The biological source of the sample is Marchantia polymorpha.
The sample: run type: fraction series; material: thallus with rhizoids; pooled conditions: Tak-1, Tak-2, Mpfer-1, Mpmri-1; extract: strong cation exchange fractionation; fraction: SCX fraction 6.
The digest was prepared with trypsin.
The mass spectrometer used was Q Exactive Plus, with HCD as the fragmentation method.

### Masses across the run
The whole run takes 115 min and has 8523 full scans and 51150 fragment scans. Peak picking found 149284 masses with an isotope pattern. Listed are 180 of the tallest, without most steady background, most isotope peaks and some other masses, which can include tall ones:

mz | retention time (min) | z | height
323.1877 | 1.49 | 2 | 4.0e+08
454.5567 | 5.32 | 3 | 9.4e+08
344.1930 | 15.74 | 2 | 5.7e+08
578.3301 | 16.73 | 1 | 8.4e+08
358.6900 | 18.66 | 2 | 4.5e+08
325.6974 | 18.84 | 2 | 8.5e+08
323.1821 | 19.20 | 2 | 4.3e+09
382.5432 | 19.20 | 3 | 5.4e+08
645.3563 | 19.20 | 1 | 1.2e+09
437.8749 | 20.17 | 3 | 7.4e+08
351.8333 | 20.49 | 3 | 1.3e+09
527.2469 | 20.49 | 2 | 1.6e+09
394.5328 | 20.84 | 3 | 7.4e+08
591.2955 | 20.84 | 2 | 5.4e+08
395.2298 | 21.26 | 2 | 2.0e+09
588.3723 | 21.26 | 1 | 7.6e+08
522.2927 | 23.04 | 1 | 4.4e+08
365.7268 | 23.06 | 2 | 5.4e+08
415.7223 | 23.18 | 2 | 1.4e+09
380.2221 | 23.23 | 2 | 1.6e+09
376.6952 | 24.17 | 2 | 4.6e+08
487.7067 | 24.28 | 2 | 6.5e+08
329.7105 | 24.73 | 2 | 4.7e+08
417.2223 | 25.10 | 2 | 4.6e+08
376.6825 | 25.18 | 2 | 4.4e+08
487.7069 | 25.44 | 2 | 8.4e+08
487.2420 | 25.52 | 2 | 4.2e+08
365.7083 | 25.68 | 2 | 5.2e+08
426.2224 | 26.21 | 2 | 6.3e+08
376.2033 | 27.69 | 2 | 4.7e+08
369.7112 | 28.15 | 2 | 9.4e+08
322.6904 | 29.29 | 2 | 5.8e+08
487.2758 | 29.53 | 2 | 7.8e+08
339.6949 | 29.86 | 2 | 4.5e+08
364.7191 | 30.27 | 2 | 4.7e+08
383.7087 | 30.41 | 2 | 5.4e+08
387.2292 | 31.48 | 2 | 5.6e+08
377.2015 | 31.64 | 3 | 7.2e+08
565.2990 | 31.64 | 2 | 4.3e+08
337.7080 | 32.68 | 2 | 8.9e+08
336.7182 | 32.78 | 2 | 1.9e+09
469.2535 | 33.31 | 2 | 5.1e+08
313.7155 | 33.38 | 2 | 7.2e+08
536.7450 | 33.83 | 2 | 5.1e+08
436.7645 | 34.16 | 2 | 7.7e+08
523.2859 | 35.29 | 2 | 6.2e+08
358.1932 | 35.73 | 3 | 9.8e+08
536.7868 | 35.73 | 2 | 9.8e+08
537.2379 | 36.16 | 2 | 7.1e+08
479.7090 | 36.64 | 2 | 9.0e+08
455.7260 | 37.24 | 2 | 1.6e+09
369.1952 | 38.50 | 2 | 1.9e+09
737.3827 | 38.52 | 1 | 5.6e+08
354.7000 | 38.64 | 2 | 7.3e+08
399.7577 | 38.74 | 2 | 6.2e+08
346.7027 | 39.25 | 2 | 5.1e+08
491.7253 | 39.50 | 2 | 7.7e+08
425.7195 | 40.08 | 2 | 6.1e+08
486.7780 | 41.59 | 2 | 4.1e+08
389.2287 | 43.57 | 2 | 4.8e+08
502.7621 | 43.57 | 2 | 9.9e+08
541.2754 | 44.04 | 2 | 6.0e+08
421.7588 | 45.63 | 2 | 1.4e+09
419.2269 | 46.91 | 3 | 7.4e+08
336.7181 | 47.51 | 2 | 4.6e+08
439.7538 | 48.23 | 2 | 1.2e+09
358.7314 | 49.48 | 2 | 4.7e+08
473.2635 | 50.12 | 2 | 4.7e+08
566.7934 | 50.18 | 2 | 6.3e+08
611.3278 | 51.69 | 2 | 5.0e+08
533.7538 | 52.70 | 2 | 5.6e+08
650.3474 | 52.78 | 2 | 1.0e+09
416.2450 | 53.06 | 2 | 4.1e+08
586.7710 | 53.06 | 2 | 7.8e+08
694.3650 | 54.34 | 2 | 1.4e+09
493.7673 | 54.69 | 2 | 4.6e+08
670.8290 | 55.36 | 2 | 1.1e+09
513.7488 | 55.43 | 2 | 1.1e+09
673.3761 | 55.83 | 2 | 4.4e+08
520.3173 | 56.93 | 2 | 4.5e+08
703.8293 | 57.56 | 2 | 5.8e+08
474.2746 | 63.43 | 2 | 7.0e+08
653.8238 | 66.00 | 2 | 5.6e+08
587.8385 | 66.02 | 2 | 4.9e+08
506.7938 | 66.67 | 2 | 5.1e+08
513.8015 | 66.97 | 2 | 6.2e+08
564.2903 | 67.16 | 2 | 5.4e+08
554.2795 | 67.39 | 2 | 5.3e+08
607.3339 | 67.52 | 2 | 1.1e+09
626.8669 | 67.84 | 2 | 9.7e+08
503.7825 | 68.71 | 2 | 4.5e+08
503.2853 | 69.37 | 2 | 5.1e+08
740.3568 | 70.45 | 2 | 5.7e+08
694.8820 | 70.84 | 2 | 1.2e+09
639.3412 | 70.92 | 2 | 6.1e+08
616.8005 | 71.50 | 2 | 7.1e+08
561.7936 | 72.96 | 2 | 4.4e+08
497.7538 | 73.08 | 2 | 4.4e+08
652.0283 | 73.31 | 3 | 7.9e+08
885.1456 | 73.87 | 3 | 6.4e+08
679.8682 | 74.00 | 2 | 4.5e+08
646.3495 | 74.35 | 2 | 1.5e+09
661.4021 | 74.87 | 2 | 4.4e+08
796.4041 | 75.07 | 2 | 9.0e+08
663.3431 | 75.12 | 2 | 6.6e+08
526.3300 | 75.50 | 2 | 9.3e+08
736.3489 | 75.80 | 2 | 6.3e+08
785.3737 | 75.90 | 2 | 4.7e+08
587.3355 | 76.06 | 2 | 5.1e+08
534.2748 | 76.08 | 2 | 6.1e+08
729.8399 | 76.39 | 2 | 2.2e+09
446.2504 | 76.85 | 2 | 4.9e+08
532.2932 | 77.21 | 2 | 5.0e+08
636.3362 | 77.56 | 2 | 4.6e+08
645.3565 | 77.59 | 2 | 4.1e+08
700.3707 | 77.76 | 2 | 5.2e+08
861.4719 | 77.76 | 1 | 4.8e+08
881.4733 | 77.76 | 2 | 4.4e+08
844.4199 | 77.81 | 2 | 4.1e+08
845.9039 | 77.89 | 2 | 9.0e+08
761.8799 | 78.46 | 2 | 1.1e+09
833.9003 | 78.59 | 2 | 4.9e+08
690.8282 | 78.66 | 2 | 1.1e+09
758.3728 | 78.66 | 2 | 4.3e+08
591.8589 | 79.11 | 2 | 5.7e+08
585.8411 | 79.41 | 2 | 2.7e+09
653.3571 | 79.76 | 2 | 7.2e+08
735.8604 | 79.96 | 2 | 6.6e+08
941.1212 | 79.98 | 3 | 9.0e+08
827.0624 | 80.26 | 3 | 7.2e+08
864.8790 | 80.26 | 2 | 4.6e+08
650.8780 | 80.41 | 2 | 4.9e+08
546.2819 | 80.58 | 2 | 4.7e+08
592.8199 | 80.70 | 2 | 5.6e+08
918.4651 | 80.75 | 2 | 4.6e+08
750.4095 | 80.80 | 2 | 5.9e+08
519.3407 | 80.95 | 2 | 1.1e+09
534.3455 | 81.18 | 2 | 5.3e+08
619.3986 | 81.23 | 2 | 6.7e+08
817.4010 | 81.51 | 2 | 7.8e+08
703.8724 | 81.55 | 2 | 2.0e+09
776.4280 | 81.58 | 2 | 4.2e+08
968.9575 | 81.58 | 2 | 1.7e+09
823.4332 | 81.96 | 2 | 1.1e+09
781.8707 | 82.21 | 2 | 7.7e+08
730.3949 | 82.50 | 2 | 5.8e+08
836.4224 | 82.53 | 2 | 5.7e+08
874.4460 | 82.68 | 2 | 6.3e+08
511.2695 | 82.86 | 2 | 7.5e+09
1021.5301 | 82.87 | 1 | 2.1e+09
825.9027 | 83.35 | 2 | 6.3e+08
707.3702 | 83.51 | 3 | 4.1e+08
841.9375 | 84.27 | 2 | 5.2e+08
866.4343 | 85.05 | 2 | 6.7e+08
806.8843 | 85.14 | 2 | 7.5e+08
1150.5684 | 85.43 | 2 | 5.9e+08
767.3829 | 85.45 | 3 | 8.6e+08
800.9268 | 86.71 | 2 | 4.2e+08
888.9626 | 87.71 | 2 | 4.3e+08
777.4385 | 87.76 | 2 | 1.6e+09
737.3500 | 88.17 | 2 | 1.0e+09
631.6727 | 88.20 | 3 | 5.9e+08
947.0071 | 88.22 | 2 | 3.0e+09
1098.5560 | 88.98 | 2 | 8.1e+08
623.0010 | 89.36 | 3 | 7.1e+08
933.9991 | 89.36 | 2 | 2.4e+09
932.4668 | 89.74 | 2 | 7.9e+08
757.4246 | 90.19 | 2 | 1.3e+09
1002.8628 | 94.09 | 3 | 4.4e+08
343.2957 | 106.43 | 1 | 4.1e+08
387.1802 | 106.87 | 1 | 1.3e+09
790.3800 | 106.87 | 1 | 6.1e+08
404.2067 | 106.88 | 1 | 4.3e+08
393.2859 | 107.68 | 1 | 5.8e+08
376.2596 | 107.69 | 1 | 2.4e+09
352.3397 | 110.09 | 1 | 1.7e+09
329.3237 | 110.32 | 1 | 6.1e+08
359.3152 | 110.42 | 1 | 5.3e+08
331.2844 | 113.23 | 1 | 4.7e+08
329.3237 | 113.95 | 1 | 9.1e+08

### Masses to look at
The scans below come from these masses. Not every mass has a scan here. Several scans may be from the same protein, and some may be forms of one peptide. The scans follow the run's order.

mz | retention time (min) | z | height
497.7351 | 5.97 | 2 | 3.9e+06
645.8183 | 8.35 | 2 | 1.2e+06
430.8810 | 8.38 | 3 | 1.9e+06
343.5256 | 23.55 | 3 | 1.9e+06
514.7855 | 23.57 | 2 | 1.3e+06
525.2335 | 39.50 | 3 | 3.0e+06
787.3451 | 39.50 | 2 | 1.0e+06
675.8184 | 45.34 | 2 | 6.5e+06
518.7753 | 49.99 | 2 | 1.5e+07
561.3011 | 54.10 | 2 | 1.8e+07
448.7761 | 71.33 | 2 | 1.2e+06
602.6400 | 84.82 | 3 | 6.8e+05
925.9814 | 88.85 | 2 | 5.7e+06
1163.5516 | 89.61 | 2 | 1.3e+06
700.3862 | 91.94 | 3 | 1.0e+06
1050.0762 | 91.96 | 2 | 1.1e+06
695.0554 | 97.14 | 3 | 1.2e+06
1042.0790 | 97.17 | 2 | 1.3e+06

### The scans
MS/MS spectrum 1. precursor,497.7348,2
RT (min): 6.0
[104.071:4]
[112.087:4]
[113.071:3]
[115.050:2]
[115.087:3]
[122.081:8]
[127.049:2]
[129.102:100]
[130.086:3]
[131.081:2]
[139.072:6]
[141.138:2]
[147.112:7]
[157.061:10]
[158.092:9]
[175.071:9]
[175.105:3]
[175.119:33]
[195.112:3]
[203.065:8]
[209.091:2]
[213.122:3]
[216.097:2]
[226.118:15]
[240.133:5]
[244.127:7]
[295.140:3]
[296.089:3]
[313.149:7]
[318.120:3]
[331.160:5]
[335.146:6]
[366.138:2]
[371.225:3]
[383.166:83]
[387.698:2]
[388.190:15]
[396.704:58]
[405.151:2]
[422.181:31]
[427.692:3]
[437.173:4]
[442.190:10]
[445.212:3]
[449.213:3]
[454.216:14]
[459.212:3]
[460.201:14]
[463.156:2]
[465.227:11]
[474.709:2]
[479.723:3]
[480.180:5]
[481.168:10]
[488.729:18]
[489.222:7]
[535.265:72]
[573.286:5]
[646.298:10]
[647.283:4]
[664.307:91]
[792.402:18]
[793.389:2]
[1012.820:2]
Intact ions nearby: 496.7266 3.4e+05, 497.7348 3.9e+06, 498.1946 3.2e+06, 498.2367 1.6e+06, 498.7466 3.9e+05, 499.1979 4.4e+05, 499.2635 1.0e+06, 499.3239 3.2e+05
Best hit: SDKELSC(+57.02)R (confidence 99%)
Protein: sucrose-phosphate phosphatase (AXG93_523s1040, A0A176VW22)
Fragment annotation:
- 112.087: imm. R-NH3
- 158.092: y1-NH3
- 175.071: a2
- 175.119: y1
- 203.065: b2
- 244.127: int. DK
- 313.149: b3-H2O
- 318.120: y2-NH3
- 331.160: b3
- 335.146: y2
- 387.698: y6-H2O^2
- 388.190: y6-NH3^2
- 396.704: y6^2
- 405.151: y3-NH3
- 422.181: y3
- 442.190: b4-H2O
- 445.212: y7-H2O^2
- 454.216: y7^2
- 460.201: b4
- 488.729: prec-H2O^2
- 489.222: prec-NH3^2
- 535.265: y4
- 573.286: b5
- 646.298: y5-H2O
- 647.283: y5-NH3
- 664.307: y5
- 792.402: y6

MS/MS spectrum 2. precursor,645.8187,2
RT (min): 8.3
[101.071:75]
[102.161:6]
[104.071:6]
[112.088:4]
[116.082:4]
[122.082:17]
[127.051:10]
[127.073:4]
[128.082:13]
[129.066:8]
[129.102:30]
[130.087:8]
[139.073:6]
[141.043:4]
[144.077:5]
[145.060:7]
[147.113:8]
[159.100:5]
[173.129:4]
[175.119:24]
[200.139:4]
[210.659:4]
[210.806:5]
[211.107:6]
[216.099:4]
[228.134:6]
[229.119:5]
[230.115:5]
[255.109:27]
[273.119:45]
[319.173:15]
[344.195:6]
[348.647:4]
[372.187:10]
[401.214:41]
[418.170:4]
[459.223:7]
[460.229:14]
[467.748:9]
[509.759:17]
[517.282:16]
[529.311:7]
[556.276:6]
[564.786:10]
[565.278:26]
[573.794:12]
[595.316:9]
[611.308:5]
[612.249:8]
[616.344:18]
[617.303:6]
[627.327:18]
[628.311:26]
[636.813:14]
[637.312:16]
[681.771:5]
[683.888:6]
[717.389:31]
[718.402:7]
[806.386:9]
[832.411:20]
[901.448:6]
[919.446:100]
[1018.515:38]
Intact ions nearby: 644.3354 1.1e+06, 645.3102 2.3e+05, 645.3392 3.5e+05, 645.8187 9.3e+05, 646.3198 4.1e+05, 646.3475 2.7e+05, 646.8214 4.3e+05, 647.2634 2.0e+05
Best hit: GSQVSDTSKPER (confidence 99%)
Protein: C3H1-type domain-containing protein (Mp_1g05400, A0AAF6ALS9)
Fragment annotation:
- 101.071: imm. Q
- 112.088: imm. R-NH3
- 127.051: b2-H2O
- 145.060: b2
- 175.119: y1
- 200.139: int. QV-CO
- 216.099: int. SQ
- 228.134: int. QV
- 255.109: b3-H2O
- 273.119: b3
- 344.195: a4
- 372.187: b4
- 401.214: y3
- 459.223: b5
- 460.229: y8^2
- 509.759: y9^2
- 529.311: y4
- 564.786: y10-H2O^2
- 565.278: y10-NH3^2
- 573.794: y10^2
- 616.344: y5
- 617.303: y11^2
- 636.813: prec-H2O^2
- 637.312: prec-NH3^2
- 717.389: y6
- 832.411: y7
- 901.448: y8-H2O
- 919.446: y8
- 1018.515: y9

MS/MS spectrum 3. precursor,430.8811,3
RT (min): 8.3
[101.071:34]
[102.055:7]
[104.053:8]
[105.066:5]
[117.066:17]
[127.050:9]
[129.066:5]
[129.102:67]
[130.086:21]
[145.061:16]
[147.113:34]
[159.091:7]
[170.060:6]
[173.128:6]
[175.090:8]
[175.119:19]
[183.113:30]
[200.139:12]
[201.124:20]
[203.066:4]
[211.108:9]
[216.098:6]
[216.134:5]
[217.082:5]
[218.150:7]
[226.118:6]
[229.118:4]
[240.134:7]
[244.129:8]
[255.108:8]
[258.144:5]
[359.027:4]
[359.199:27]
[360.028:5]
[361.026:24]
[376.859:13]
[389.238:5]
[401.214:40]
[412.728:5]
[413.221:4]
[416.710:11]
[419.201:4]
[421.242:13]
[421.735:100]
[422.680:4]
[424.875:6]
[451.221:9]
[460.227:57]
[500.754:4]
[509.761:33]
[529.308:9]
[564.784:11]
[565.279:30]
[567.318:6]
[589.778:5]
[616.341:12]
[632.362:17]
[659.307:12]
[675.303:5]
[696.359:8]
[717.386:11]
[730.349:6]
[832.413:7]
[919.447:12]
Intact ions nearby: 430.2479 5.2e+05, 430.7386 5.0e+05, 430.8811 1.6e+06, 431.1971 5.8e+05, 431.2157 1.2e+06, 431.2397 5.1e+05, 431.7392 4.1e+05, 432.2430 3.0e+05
Same neutral mass as scan 2, in a different charge state and at about the same time. The peaks in common include scan 2's y3, y4, y5, y6, y7, y8, y8^2 and y9^2.
Best hit: GSQVSDTSKPER (confidence 99%)
Protein: C3H1-type domain-containing protein (Mp_1g05400, A0AAF6ALS9)
Fragment annotation:
- 101.071: imm. Q
- 102.055: imm. E
- 117.066: a2
- 127.050: b2-H2O
- 145.061: b2
- 175.119: y1
- 255.108: b3-H2O
- 359.199: y6^2
- 401.214: y3
- 416.710: y7^2
- 424.875: prec-H2O^3
- 451.221: y8-H2O^2
- 460.227: y8^2
- 500.754: y9-H2O^2
- 509.761: y9^2
- 529.308: y4
- 564.784: y10-H2O^2
- 565.279: y10-NH3^2
- 616.341: y5
- 717.386: y6
- 832.413: y7
- 919.447: y8

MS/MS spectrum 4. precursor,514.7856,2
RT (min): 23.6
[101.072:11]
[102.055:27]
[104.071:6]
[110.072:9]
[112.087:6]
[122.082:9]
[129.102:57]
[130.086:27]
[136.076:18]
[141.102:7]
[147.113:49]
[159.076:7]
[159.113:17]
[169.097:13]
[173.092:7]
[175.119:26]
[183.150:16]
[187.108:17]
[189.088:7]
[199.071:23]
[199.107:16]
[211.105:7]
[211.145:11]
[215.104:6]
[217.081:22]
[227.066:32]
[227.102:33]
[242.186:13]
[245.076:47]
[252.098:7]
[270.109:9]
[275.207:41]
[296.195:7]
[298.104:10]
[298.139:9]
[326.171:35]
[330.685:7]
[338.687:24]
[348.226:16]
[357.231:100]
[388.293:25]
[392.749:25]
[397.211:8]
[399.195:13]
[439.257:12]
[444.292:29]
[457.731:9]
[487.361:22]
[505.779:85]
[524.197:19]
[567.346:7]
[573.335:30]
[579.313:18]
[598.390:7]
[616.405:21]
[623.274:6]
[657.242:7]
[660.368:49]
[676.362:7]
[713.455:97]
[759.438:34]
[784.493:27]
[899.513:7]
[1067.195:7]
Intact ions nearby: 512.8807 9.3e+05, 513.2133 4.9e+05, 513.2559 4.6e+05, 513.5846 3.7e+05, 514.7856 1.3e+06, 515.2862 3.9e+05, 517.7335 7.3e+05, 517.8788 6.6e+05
Best hit: EDAPEVIKK (confidence 99%)
Protein: sucrose-phosphate phosphatase (AXG93_523s1040, A0A176VW22)
Fragment annotation:
- 102.055: a1
- 129.102: y1-H2O
- 130.086: y1-NH3
- 141.102: int. AP-CO
- 147.113: y1
- 169.097: int. AP
- 199.107: int. PE-CO
- 217.081: a2
- 227.066: b2-H2O
- 227.102: int. PE
- 242.186: int. IK
- 245.076: b2
- 275.207: y2
- 298.104: b3-H2O
- 298.139: int. APE
- 326.171: int. PEV
- 348.226: y6-H2O^2
- 357.231: y6^2
- 388.293: y3
- 392.749: y7^2
- 397.211: int. APEV
- 439.257: int. PEVI
- 487.361: y4
- 505.779: prec-H2O^2
- 524.197: b5-H2O
- 567.346: int. PEVIK
- 598.390: y5-H2O
- 616.405: y5
- 713.455: y6
- 784.493: y7
- 899.513: y8

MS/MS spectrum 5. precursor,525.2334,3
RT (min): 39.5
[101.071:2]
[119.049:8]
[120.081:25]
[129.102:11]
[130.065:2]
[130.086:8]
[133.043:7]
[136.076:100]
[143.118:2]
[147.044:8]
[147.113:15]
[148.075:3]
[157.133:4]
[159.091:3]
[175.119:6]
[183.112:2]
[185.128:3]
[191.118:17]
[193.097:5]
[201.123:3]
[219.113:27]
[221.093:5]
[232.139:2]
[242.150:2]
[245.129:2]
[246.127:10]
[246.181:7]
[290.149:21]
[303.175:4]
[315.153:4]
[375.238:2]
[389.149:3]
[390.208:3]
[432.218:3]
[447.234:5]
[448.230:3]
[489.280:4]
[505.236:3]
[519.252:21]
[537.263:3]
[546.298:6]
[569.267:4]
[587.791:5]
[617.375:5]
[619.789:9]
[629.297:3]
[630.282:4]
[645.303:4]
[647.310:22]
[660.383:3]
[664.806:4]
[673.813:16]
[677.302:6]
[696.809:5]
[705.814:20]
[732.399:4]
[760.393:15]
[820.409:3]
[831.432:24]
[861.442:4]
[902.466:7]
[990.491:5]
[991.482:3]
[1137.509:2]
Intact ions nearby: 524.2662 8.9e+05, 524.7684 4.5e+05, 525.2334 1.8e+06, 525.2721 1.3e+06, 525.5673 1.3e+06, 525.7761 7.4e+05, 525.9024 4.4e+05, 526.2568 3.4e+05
Best hit: YGDTM(+15.99)EEDKGWVK (confidence 99%)
Protein: sucrose-phosphate phosphatase (AXG93_523s1040, A0A176VW22)
Fragment annotation:
- 129.102: y1-H2O
- 130.086: y1-NH3
- 136.076: imm. Y
- 147.113: y1
- 159.091: imm. W
- 193.097: a2
- 221.093: b2
- 246.181: y2
- 489.280: y4
- 537.263: y9-CH4SO^2
- 569.267: y9^2
- 587.791: y10-CH4SO^2
- 617.375: y5
- 619.789: y10^2
- 645.303: y11-CH4SO^2
- 673.813: y12-CH4SO^2
- 677.302: y11^2
- 696.809: y12-H2O^2
- 705.814: y12^2
- 732.399: y6
- 861.442: y7
- 990.491: y8
- 1137.509: y9

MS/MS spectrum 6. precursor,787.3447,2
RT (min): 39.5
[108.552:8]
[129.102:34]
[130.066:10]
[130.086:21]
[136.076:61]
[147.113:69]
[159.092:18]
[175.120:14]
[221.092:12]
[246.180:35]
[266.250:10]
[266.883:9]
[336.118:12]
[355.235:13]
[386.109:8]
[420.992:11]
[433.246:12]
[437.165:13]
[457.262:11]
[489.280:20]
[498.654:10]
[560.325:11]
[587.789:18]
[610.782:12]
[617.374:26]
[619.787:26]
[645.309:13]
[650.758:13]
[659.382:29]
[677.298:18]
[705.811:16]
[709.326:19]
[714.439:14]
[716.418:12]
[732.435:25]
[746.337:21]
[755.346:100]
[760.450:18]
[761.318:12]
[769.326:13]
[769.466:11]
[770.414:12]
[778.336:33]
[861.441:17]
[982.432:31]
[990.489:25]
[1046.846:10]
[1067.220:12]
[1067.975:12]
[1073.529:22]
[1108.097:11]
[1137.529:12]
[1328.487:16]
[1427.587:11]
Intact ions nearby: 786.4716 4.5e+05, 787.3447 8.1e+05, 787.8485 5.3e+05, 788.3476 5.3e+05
The same neutral mass as scan 5, in a different charge state and at about the same time. Shared peaks include scan 5's y4, y5, y7, y8, y9, y10^2, y11^2 and y12^2.
Best hit: YGDTM(+15.99)EEDKGWVK (confidence 99%)
Protein: sucrose-phosphate phosphatase (AXG93_523s1040, A0A176VW22)
Fragment annotation:
- 129.102: y1-H2O
- 130.086: y1-NH3
- 136.076: imm. Y
- 147.113: y1
- 159.092: imm. W
- 221.092: b2
- 246.180: y2
- 336.118: b3
- 437.165: b4
- 489.280: y4
- 587.789: y10-CH4SO^2
- 610.782: y10-H2O^2
- 617.374: y5
- 619.787: y10^2
- 677.298: y11^2
- 705.811: y12^2
- 755.346: prec-CH4SO^2
- 778.336: prec-H2O^2
- 861.441: y7
- 990.489: y8
- 1073.529: y9-CH4SO
- 1137.529: y9
- 1427.587: b12

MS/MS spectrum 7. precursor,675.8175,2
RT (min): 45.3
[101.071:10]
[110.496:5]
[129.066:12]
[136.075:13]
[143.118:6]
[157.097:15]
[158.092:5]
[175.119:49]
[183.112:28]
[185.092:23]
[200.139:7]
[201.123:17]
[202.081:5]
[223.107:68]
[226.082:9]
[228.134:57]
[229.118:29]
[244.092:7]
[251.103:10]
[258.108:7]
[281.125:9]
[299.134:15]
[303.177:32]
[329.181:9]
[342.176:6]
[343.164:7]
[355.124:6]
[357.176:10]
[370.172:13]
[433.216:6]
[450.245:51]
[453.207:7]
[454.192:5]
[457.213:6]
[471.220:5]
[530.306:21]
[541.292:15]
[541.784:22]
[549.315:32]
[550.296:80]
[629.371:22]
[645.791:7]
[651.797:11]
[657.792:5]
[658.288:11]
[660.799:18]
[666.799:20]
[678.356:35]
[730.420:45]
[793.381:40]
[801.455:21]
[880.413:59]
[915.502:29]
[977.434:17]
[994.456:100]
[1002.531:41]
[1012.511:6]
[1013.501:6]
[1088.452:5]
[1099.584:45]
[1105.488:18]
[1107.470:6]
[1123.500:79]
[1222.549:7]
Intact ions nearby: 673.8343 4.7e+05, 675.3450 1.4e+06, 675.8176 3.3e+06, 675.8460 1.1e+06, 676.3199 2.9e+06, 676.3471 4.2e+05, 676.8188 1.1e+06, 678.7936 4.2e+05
Best hit: GAVENSDEVFQR (confidence 99%)
Protein: sucrose-phosphate phosphatase (AXG93_523s1040, A0A176VW22)
Fragment annotation:
- 101.071: a2
- 129.066: b2
- 158.092: y1-NH3
- 175.119: y1
- 200.139: a3
- 201.123: int. VE-CO
- 202.081: int. NS
- 226.082: int. EN-H2O
- 228.134: b3
- 229.118: int. VE
- 244.092: int. EN
- 303.177: y2
- 329.181: a4
- 357.176: b4
- 433.216: y3-NH3
- 450.245: y3
- 453.207: b5-H2O
- 454.192: b5-NH3
- 471.220: b5
- 549.315: y4
- 678.356: y5
- 793.381: y6
- 880.413: y7
- 977.434: y8-NH3
- 994.456: y8
- 1105.488: y9-H2O
- 1123.500: y9

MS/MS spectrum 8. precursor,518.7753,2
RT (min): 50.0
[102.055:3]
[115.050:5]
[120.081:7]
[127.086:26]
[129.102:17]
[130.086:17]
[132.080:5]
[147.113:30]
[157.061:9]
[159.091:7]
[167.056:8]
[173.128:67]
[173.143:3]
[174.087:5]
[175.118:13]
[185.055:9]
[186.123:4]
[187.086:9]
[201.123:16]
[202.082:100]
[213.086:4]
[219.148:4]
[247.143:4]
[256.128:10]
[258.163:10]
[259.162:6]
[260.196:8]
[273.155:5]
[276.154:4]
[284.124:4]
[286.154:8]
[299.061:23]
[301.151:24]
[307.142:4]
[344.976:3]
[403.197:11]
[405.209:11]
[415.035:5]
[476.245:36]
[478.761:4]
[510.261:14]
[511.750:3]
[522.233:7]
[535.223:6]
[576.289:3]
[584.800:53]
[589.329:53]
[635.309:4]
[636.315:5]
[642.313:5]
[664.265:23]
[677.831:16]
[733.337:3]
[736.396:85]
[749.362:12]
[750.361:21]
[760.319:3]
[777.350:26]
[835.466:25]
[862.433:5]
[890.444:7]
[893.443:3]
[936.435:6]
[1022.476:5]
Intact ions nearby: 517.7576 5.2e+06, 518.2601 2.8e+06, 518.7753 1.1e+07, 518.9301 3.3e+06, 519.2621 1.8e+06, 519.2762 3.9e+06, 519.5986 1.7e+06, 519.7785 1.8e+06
Best hit: SNVFLATER (confidence 99%)
Protein: sucrose-phosphate phosphatase (AXG93_523s1040, A0A176VW22)
Fragment annotation:
- 102.055: imm. E
- 120.081: imm. F
- 174.087: a2
- 175.118: y1
- 185.055: b2-NH3
- 202.082: b2
- 219.148: int. VF-CO
- 247.143: int. VF
- 273.155: a3
- 284.124: b3-NH3
- 286.154: y2-H2O
- 301.151: b3
- 405.209: y3
- 476.245: y4
- 510.261: prec-NH3^2
- 589.329: y5
- 736.396: y6
- 835.466: y7
- 862.433: b8

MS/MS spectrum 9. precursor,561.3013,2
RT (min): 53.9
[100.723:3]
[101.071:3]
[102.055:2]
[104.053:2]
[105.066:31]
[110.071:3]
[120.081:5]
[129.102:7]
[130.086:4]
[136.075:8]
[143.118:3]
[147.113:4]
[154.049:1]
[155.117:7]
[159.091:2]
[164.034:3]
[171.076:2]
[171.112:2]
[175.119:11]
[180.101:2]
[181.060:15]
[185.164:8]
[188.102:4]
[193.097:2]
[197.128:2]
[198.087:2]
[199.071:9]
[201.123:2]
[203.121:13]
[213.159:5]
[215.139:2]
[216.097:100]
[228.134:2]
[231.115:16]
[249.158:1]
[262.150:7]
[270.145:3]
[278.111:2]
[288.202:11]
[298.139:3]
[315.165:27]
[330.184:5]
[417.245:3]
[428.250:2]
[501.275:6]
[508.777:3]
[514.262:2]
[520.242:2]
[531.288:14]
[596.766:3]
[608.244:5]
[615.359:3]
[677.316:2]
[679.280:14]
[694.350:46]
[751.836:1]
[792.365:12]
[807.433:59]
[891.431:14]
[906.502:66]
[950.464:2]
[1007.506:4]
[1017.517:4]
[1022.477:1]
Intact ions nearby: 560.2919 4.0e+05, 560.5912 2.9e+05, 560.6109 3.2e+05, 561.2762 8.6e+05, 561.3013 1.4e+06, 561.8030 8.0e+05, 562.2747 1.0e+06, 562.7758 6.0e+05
Best hit: SQVLYNELR (confidence 99%)
Protein: sucrose-phosphate phosphatase (AXG93_523s1040, A0A176VW22)
Fragment annotation:
- 101.071: imm. Q
- 102.055: imm. E
- 136.075: imm. Y
- 175.119: y1
- 185.164: int. VL-CO
- 188.102: a2
- 198.087: b2-H2O
- 199.071: b2-NH3
- 213.159: int. VL
- 216.097: b2
- 228.134: int. QV
- 278.111: int. YN
- 288.202: y2
- 298.139: b3-NH3
- 315.165: b3
- 417.245: y3
- 428.250: b4
- 508.777: y8-H2O^2
- 514.262: y4-NH3
- 520.242: int. LYNE
- 531.288: y4
- 694.350: y5
- 807.433: y6
- 906.502: y7

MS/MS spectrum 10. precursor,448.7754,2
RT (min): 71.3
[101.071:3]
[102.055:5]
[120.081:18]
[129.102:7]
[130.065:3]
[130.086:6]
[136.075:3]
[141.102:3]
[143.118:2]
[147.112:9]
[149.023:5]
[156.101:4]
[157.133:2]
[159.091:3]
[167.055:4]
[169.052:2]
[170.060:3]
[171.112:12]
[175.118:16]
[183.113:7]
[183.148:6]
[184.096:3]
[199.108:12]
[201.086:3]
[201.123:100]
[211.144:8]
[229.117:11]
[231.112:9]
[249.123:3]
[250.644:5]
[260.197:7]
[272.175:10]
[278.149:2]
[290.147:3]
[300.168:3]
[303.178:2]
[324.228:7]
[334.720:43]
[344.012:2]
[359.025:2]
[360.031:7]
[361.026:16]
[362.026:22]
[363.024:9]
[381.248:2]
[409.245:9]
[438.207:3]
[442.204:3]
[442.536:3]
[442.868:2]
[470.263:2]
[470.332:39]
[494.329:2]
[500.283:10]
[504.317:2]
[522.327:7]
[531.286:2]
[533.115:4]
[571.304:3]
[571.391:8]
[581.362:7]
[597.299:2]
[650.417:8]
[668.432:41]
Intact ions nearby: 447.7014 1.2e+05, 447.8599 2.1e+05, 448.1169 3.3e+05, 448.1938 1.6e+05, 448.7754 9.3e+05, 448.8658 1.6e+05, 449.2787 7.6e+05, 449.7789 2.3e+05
Best hit: DLPTPLIK (confidence 75%)
Protein: sucrose-phosphate phosphatase (AXG93_523s1040, A0A176VW22), if the peptide is right
Fragment annotation:
- 129.102: y1-H2O
- 130.086: y1-NH3
- 147.112: y1
- 171.112: int. PT-CO
- 183.148: int. LP-CO
- 199.108: int. PT
- 201.123: a2
- 211.144: int. LP
- 229.117: b2
- 260.197: y2
- 324.228: int. PLI
- 334.720: y6^2
- 409.245: int. LPTP
- 470.332: y4
- 522.327: int. PTPLI
- 650.417: y6-H2O
- 668.432: y6

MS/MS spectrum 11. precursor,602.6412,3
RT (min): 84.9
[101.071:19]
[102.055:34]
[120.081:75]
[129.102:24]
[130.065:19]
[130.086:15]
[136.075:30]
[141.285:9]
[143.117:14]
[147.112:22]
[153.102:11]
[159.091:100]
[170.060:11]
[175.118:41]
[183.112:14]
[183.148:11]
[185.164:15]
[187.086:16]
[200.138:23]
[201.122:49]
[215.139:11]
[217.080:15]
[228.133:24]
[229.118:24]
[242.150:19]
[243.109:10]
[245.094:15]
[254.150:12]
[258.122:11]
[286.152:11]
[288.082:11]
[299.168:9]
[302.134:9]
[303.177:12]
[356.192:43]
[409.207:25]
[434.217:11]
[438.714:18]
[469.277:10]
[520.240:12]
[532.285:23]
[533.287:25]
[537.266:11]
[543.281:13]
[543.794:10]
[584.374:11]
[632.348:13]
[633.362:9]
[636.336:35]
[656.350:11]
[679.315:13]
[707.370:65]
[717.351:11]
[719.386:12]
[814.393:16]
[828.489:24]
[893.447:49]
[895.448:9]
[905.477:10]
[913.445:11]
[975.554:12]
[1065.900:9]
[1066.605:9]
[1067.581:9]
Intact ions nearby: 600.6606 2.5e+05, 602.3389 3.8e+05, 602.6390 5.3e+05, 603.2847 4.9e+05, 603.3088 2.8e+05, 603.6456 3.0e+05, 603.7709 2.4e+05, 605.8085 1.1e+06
Best hit: INQISEEVWAVQFDK (confidence 99%)
Protein: sucrose-phosphate phosphatase (AXG93_523s1040, A0A176VW22)
Fragment annotation:
- 101.071: imm. Q
- 102.055: imm. E
- 120.081: imm. F
- 129.102: y1-H2O
- 130.086: y1-NH3
- 147.112: y1
- 159.091: imm. W
- 183.112: int. IS-H2O
- 200.138: a2
- 201.122: int. IS
- 217.080: int. SE
- 228.133: b2
- 229.118: int. EV
- 242.150: int. QI
- 243.109: int. NQ
- 258.122: int. WA
- 286.152: int. VW
- 299.168: int. AVQ
- 356.192: b3
- 409.207: y3
- 438.714: y7-NH3^2
- 469.277: b4
- 520.240: y4-NH3
- 537.266: y4
- 636.336: y5
- 707.370: y6
- 717.351: y12-NH3^2
- 814.393: b7
- 893.447: y7
- 895.448: b8-H2O

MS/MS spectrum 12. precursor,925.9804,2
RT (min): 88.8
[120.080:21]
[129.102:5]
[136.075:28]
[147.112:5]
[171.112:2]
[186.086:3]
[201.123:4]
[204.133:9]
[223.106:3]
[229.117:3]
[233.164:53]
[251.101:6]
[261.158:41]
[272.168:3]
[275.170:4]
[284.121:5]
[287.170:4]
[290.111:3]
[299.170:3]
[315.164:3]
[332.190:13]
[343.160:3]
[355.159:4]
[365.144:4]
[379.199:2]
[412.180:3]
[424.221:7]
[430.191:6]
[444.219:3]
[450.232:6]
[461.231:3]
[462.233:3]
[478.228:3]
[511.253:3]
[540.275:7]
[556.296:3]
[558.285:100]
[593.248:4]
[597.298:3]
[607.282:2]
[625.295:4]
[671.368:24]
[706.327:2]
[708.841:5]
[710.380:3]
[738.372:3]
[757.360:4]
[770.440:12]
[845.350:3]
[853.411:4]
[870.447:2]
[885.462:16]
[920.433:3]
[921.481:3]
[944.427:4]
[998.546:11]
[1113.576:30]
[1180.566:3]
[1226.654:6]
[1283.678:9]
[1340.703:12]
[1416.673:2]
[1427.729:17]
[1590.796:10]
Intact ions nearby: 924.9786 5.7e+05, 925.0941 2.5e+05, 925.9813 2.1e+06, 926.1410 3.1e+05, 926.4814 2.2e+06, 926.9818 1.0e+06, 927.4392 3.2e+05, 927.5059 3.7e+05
Best hit: FIYSGGIDLDVLPEGAGK (confidence 99%)
Protein: sucrose-phosphate phosphatase (AXG93_523s1040, A0A176VW22)
Fragment annotation:
- 120.080: imm. F
- 129.102: y1-H2O
- 136.075: imm. Y
- 147.112: y1
- 171.112: int. GI
- 186.086: int. GAG
- 201.123: int. ID-CO
- 204.133: y2
- 223.106: int. YS-CO
- 229.117: int. ID
- 233.164: a2
- 251.101: int. YS
- 261.158: b2
- 275.170: y3
- 284.121: int. PEG
- 315.164: y4-NH3
- 332.190: y4
- 343.160: int. GGID
- 355.159: int. PEGA
- 365.144: int. YSGG
- 412.180: int. PEGAG
- 424.221: b3
- 461.231: y5
- 511.253: b4
- 540.275: y6-H2O
- 558.285: y6
- 597.298: a6
- 607.282: b6-H2O
- 625.295: b6
- 671.368: y7
- 710.380: a7
- 738.372: b7
- 770.440: y8
- 853.411: b8
- 885.462: y9
- 998.546: y10
- 1113.576: y11
- 1226.654: y12
- 1283.678: y13
- 1340.703: y14
- 1427.729: y15
- 1590.796: y16

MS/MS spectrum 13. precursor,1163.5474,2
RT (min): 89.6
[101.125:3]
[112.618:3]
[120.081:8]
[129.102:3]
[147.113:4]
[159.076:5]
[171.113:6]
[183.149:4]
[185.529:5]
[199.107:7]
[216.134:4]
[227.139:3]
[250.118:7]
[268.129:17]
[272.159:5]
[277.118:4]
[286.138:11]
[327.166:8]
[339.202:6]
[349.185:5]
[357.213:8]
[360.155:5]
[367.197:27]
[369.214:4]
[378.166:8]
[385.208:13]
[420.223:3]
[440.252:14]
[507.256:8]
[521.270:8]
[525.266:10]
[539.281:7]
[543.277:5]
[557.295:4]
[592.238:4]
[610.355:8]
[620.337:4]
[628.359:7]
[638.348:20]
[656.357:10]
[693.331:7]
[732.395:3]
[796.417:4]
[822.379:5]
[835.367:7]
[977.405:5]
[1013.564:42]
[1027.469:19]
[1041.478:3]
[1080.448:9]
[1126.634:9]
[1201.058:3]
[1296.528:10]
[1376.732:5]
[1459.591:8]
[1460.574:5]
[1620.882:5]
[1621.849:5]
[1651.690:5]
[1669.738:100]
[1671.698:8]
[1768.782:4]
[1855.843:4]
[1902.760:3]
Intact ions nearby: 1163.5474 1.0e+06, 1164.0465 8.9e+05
Best hit: SALPTSVPLYTDEEEWSSWK with an M+1 precursor (confidence 99%)
Protein: phosphopantothenoylcysteine decarboxylase (Mp_6g03380, A0AAF6BN44)
Fragment annotation:
- 129.102: y1-H2O
- 147.113: y1
- 159.076: b2
- 171.113: int. PT-CO
- 199.107: int. PT
- 268.129: int. PTS-H2O
- 272.159: b3
- 286.138: int. PTS
- 369.214: b4
- 385.208: int. PTSV
- 420.223: y3
- 507.256: y4
- 539.281: b6-H2O
- 557.295: b6
- 638.348: b7-H2O
- 656.357: b7
- 693.331: y5
- 822.379: y6
- 835.367: y13^2
- 1027.469: y17^2
- 1080.448: y8
- 1296.528: y10
- 1459.591: y11
- 1669.738: y13
- 1768.782: y14
- 1855.843: y15

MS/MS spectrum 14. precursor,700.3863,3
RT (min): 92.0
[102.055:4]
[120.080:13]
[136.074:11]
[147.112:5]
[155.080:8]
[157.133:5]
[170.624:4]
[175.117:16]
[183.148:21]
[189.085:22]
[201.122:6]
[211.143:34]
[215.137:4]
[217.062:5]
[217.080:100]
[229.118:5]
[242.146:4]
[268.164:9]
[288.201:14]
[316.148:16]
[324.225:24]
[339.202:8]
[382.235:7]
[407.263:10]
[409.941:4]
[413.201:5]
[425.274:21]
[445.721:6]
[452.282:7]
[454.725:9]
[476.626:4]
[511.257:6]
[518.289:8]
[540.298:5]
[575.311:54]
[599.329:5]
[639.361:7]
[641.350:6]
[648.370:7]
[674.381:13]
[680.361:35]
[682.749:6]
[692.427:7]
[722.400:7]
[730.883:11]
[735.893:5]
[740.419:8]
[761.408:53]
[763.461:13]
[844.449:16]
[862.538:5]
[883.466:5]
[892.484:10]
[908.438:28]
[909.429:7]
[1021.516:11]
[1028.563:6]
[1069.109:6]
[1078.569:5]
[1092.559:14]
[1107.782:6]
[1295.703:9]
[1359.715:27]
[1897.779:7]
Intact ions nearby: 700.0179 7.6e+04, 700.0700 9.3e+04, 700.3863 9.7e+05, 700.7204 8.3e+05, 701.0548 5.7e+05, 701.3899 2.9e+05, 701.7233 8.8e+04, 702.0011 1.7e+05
Best hit: SEVPLLTPGIAIM(+15.99)SVGTEIR (confidence 99%)
Protein: sucrose-phosphate phosphatase (AXG93_523s1040, A0A176VW22)
Fragment annotation:
- 102.055: imm. E
- 155.080: int. PG
- 175.117: y1
- 183.148: int. PL-CO
- 189.085: a2
- 201.122: int. EV-CO
- 211.143: int. PL
- 215.137: int. LT
- 217.080: b2
- 229.118: int. EV
- 242.146: int. GIA
- 268.164: int. PGI
- 288.201: y2
- 316.148: b3
- 324.225: int. PLL
- 339.202: int. PGIA
- 413.201: b4
- 425.274: int. PLLT
- 445.721: y8-H2O^2
- 452.282: int. PGIAI
- 454.725: y8^2
- 518.289: y4
- 575.311: y5
- 639.361: b6
- 674.381: y6
- 680.361: y13^2
- 722.400: b7-H2O
- 730.883: y14^2
- 740.419: b7
- 761.408: y7
- 844.449: y8-CH4SO
- 892.484: y17^2
- 908.438: y8
- 1021.516: y9
- 1028.563: y10-CH4SO
- 1092.559: y10
- 1359.715: y13

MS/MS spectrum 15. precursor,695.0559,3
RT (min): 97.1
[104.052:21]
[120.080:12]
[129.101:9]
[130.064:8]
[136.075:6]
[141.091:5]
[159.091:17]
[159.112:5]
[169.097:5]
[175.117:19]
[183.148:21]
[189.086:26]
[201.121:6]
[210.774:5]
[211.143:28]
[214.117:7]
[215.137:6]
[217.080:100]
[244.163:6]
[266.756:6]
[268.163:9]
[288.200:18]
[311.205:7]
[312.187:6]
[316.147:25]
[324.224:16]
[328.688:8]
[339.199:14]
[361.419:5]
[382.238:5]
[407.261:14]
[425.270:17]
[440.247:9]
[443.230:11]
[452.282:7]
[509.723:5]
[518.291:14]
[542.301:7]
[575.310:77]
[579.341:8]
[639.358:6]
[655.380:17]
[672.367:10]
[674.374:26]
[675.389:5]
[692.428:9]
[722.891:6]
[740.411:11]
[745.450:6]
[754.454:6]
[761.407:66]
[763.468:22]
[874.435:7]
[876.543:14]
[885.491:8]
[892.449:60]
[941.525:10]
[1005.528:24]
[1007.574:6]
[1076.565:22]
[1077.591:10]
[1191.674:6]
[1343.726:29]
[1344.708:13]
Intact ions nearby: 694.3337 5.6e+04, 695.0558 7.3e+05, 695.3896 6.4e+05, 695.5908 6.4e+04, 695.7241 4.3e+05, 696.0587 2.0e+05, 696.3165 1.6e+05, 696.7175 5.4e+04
Compared with scan 14, the neutral mass is about 15.99 Da lighter. Recurring here: scan 14's b6, b7, y1, y2, y4, y5, y6 and y7. Shifted by that mass, divided by the ion's charge: that scan's y8 to 892.449, y9 to 1005.528, y10 to 1076.565, y13 to 1343.726, y13^2 to 672.367.
Best hit: SEVPLLTPGIAIMSVGTEIR (confidence 99%)
Protein: sucrose-phosphate phosphatase (AXG93_523s1040, A0A176VW22)
Fragment annotation:
- 104.052: imm. M
- 175.117: y1
- 183.148: int. PL-CO
- 189.086: a2
- 211.143: int. PL
- 215.137: int. LT
- 217.080: b2
- 268.163: int. PGI
- 288.200: y2
- 312.187: int. LTP
- 316.147: b3
- 324.224: int. PLL
- 328.688: y6-H2O^2
- 339.199: int. PGIA
- 425.270: int. PLLT
- 452.282: int. PGIAI
- 518.291: y4
- 575.310: y5
- 579.341: int. PLLTPG
- 639.358: b6
- 672.367: y13^2
- 674.374: y6
- 722.891: y14^2
- 740.411: b7
- 761.407: y7
- 874.435: y8-H2O
- 892.449: y8
- 1005.528: y9
- 1007.574: b10
- 1076.565: y10
- 1191.674: b12
- 1343.726: y13
Another precursor seems to contribute: AGELSAAELENLMVIVGNPR [z=3] - y4 443.230, y5 542.301, y6 655.380, y7 754.454, y8 885.491

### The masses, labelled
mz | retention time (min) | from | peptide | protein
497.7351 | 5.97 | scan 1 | SDKELSC(+57.02)R | sucrose-phosphate phosphatase (A0A176VW22)
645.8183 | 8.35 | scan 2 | GSQVSDTSKPER | C3H1-type domain-containing protein (A0AAF6ALS9)
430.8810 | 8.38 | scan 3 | GSQVSDTSKPER | C3H1-type domain-containing protein (A0AAF6ALS9)
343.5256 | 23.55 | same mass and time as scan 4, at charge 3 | EDAPEVIKK | sucrose-phosphate phosphatase (A0A176VW22)
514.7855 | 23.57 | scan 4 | EDAPEVIKK | sucrose-phosphate phosphatase (A0A176VW22)
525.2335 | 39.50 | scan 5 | YGDTM(+15.99)EEDKGWVK | sucrose-phosphate phosphatase (A0A176VW22)
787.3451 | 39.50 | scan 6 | YGDTM(+15.99)EEDKGWVK | sucrose-phosphate phosphatase (A0A176VW22)
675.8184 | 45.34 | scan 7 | GAVENSDEVFQR | sucrose-phosphate phosphatase (A0A176VW22)
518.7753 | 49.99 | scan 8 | SNVFLATER | sucrose-phosphate phosphatase (A0A176VW22)
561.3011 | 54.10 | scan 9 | SQVLYNELR | sucrose-phosphate phosphatase (A0A176VW22)
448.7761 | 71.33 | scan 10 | DLPTPLIK (uncertain) | sucrose-phosphate phosphatase (A0A176VW22), if the peptide is right
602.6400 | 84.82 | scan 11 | INQISEEVWAVQFDK | sucrose-phosphate phosphatase (A0A176VW22)
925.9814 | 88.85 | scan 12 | FIYSGGIDLDVLPEGAGK | sucrose-phosphate phosphatase (A0A176VW22)
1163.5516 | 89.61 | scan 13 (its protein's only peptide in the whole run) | SALPTSVPLYTDEEEWSSWK with an M+1 precursor | phosphopantothenoylcysteine decarboxylase (A0AAF6BN44) (rests on one peptide)
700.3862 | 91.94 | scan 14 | SEVPLLTPGIAIM(+15.99)SVGTEIR | sucrose-phosphate phosphatase (A0A176VW22)
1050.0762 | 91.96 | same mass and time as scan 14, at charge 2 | SEVPLLTPGIAIM(+15.99)SVGTEIR | sucrose-phosphate phosphatase (A0A176VW22)
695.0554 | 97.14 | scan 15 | SEVPLLTPGIAIMSVGTEIR | sucrose-phosphate phosphatase (A0A176VW22)
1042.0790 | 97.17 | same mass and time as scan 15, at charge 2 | SEVPLLTPGIAIMSVGTEIR | sucrose-phosphate phosphatase (A0A176VW22)

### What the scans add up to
- Scans 1, 4, 5, 6, 7, 8, 9, 11, 12, 14 and 15: 9 peptides of sucrose-phosphate phosphatase (AXG93_523s1040, A0A176VW22). These scans cover residues 54-95, 135-143, 157-174, 237-245, 301-312, 361-375 and 379-386 of its 503 residues. Scan 10 may belong here too.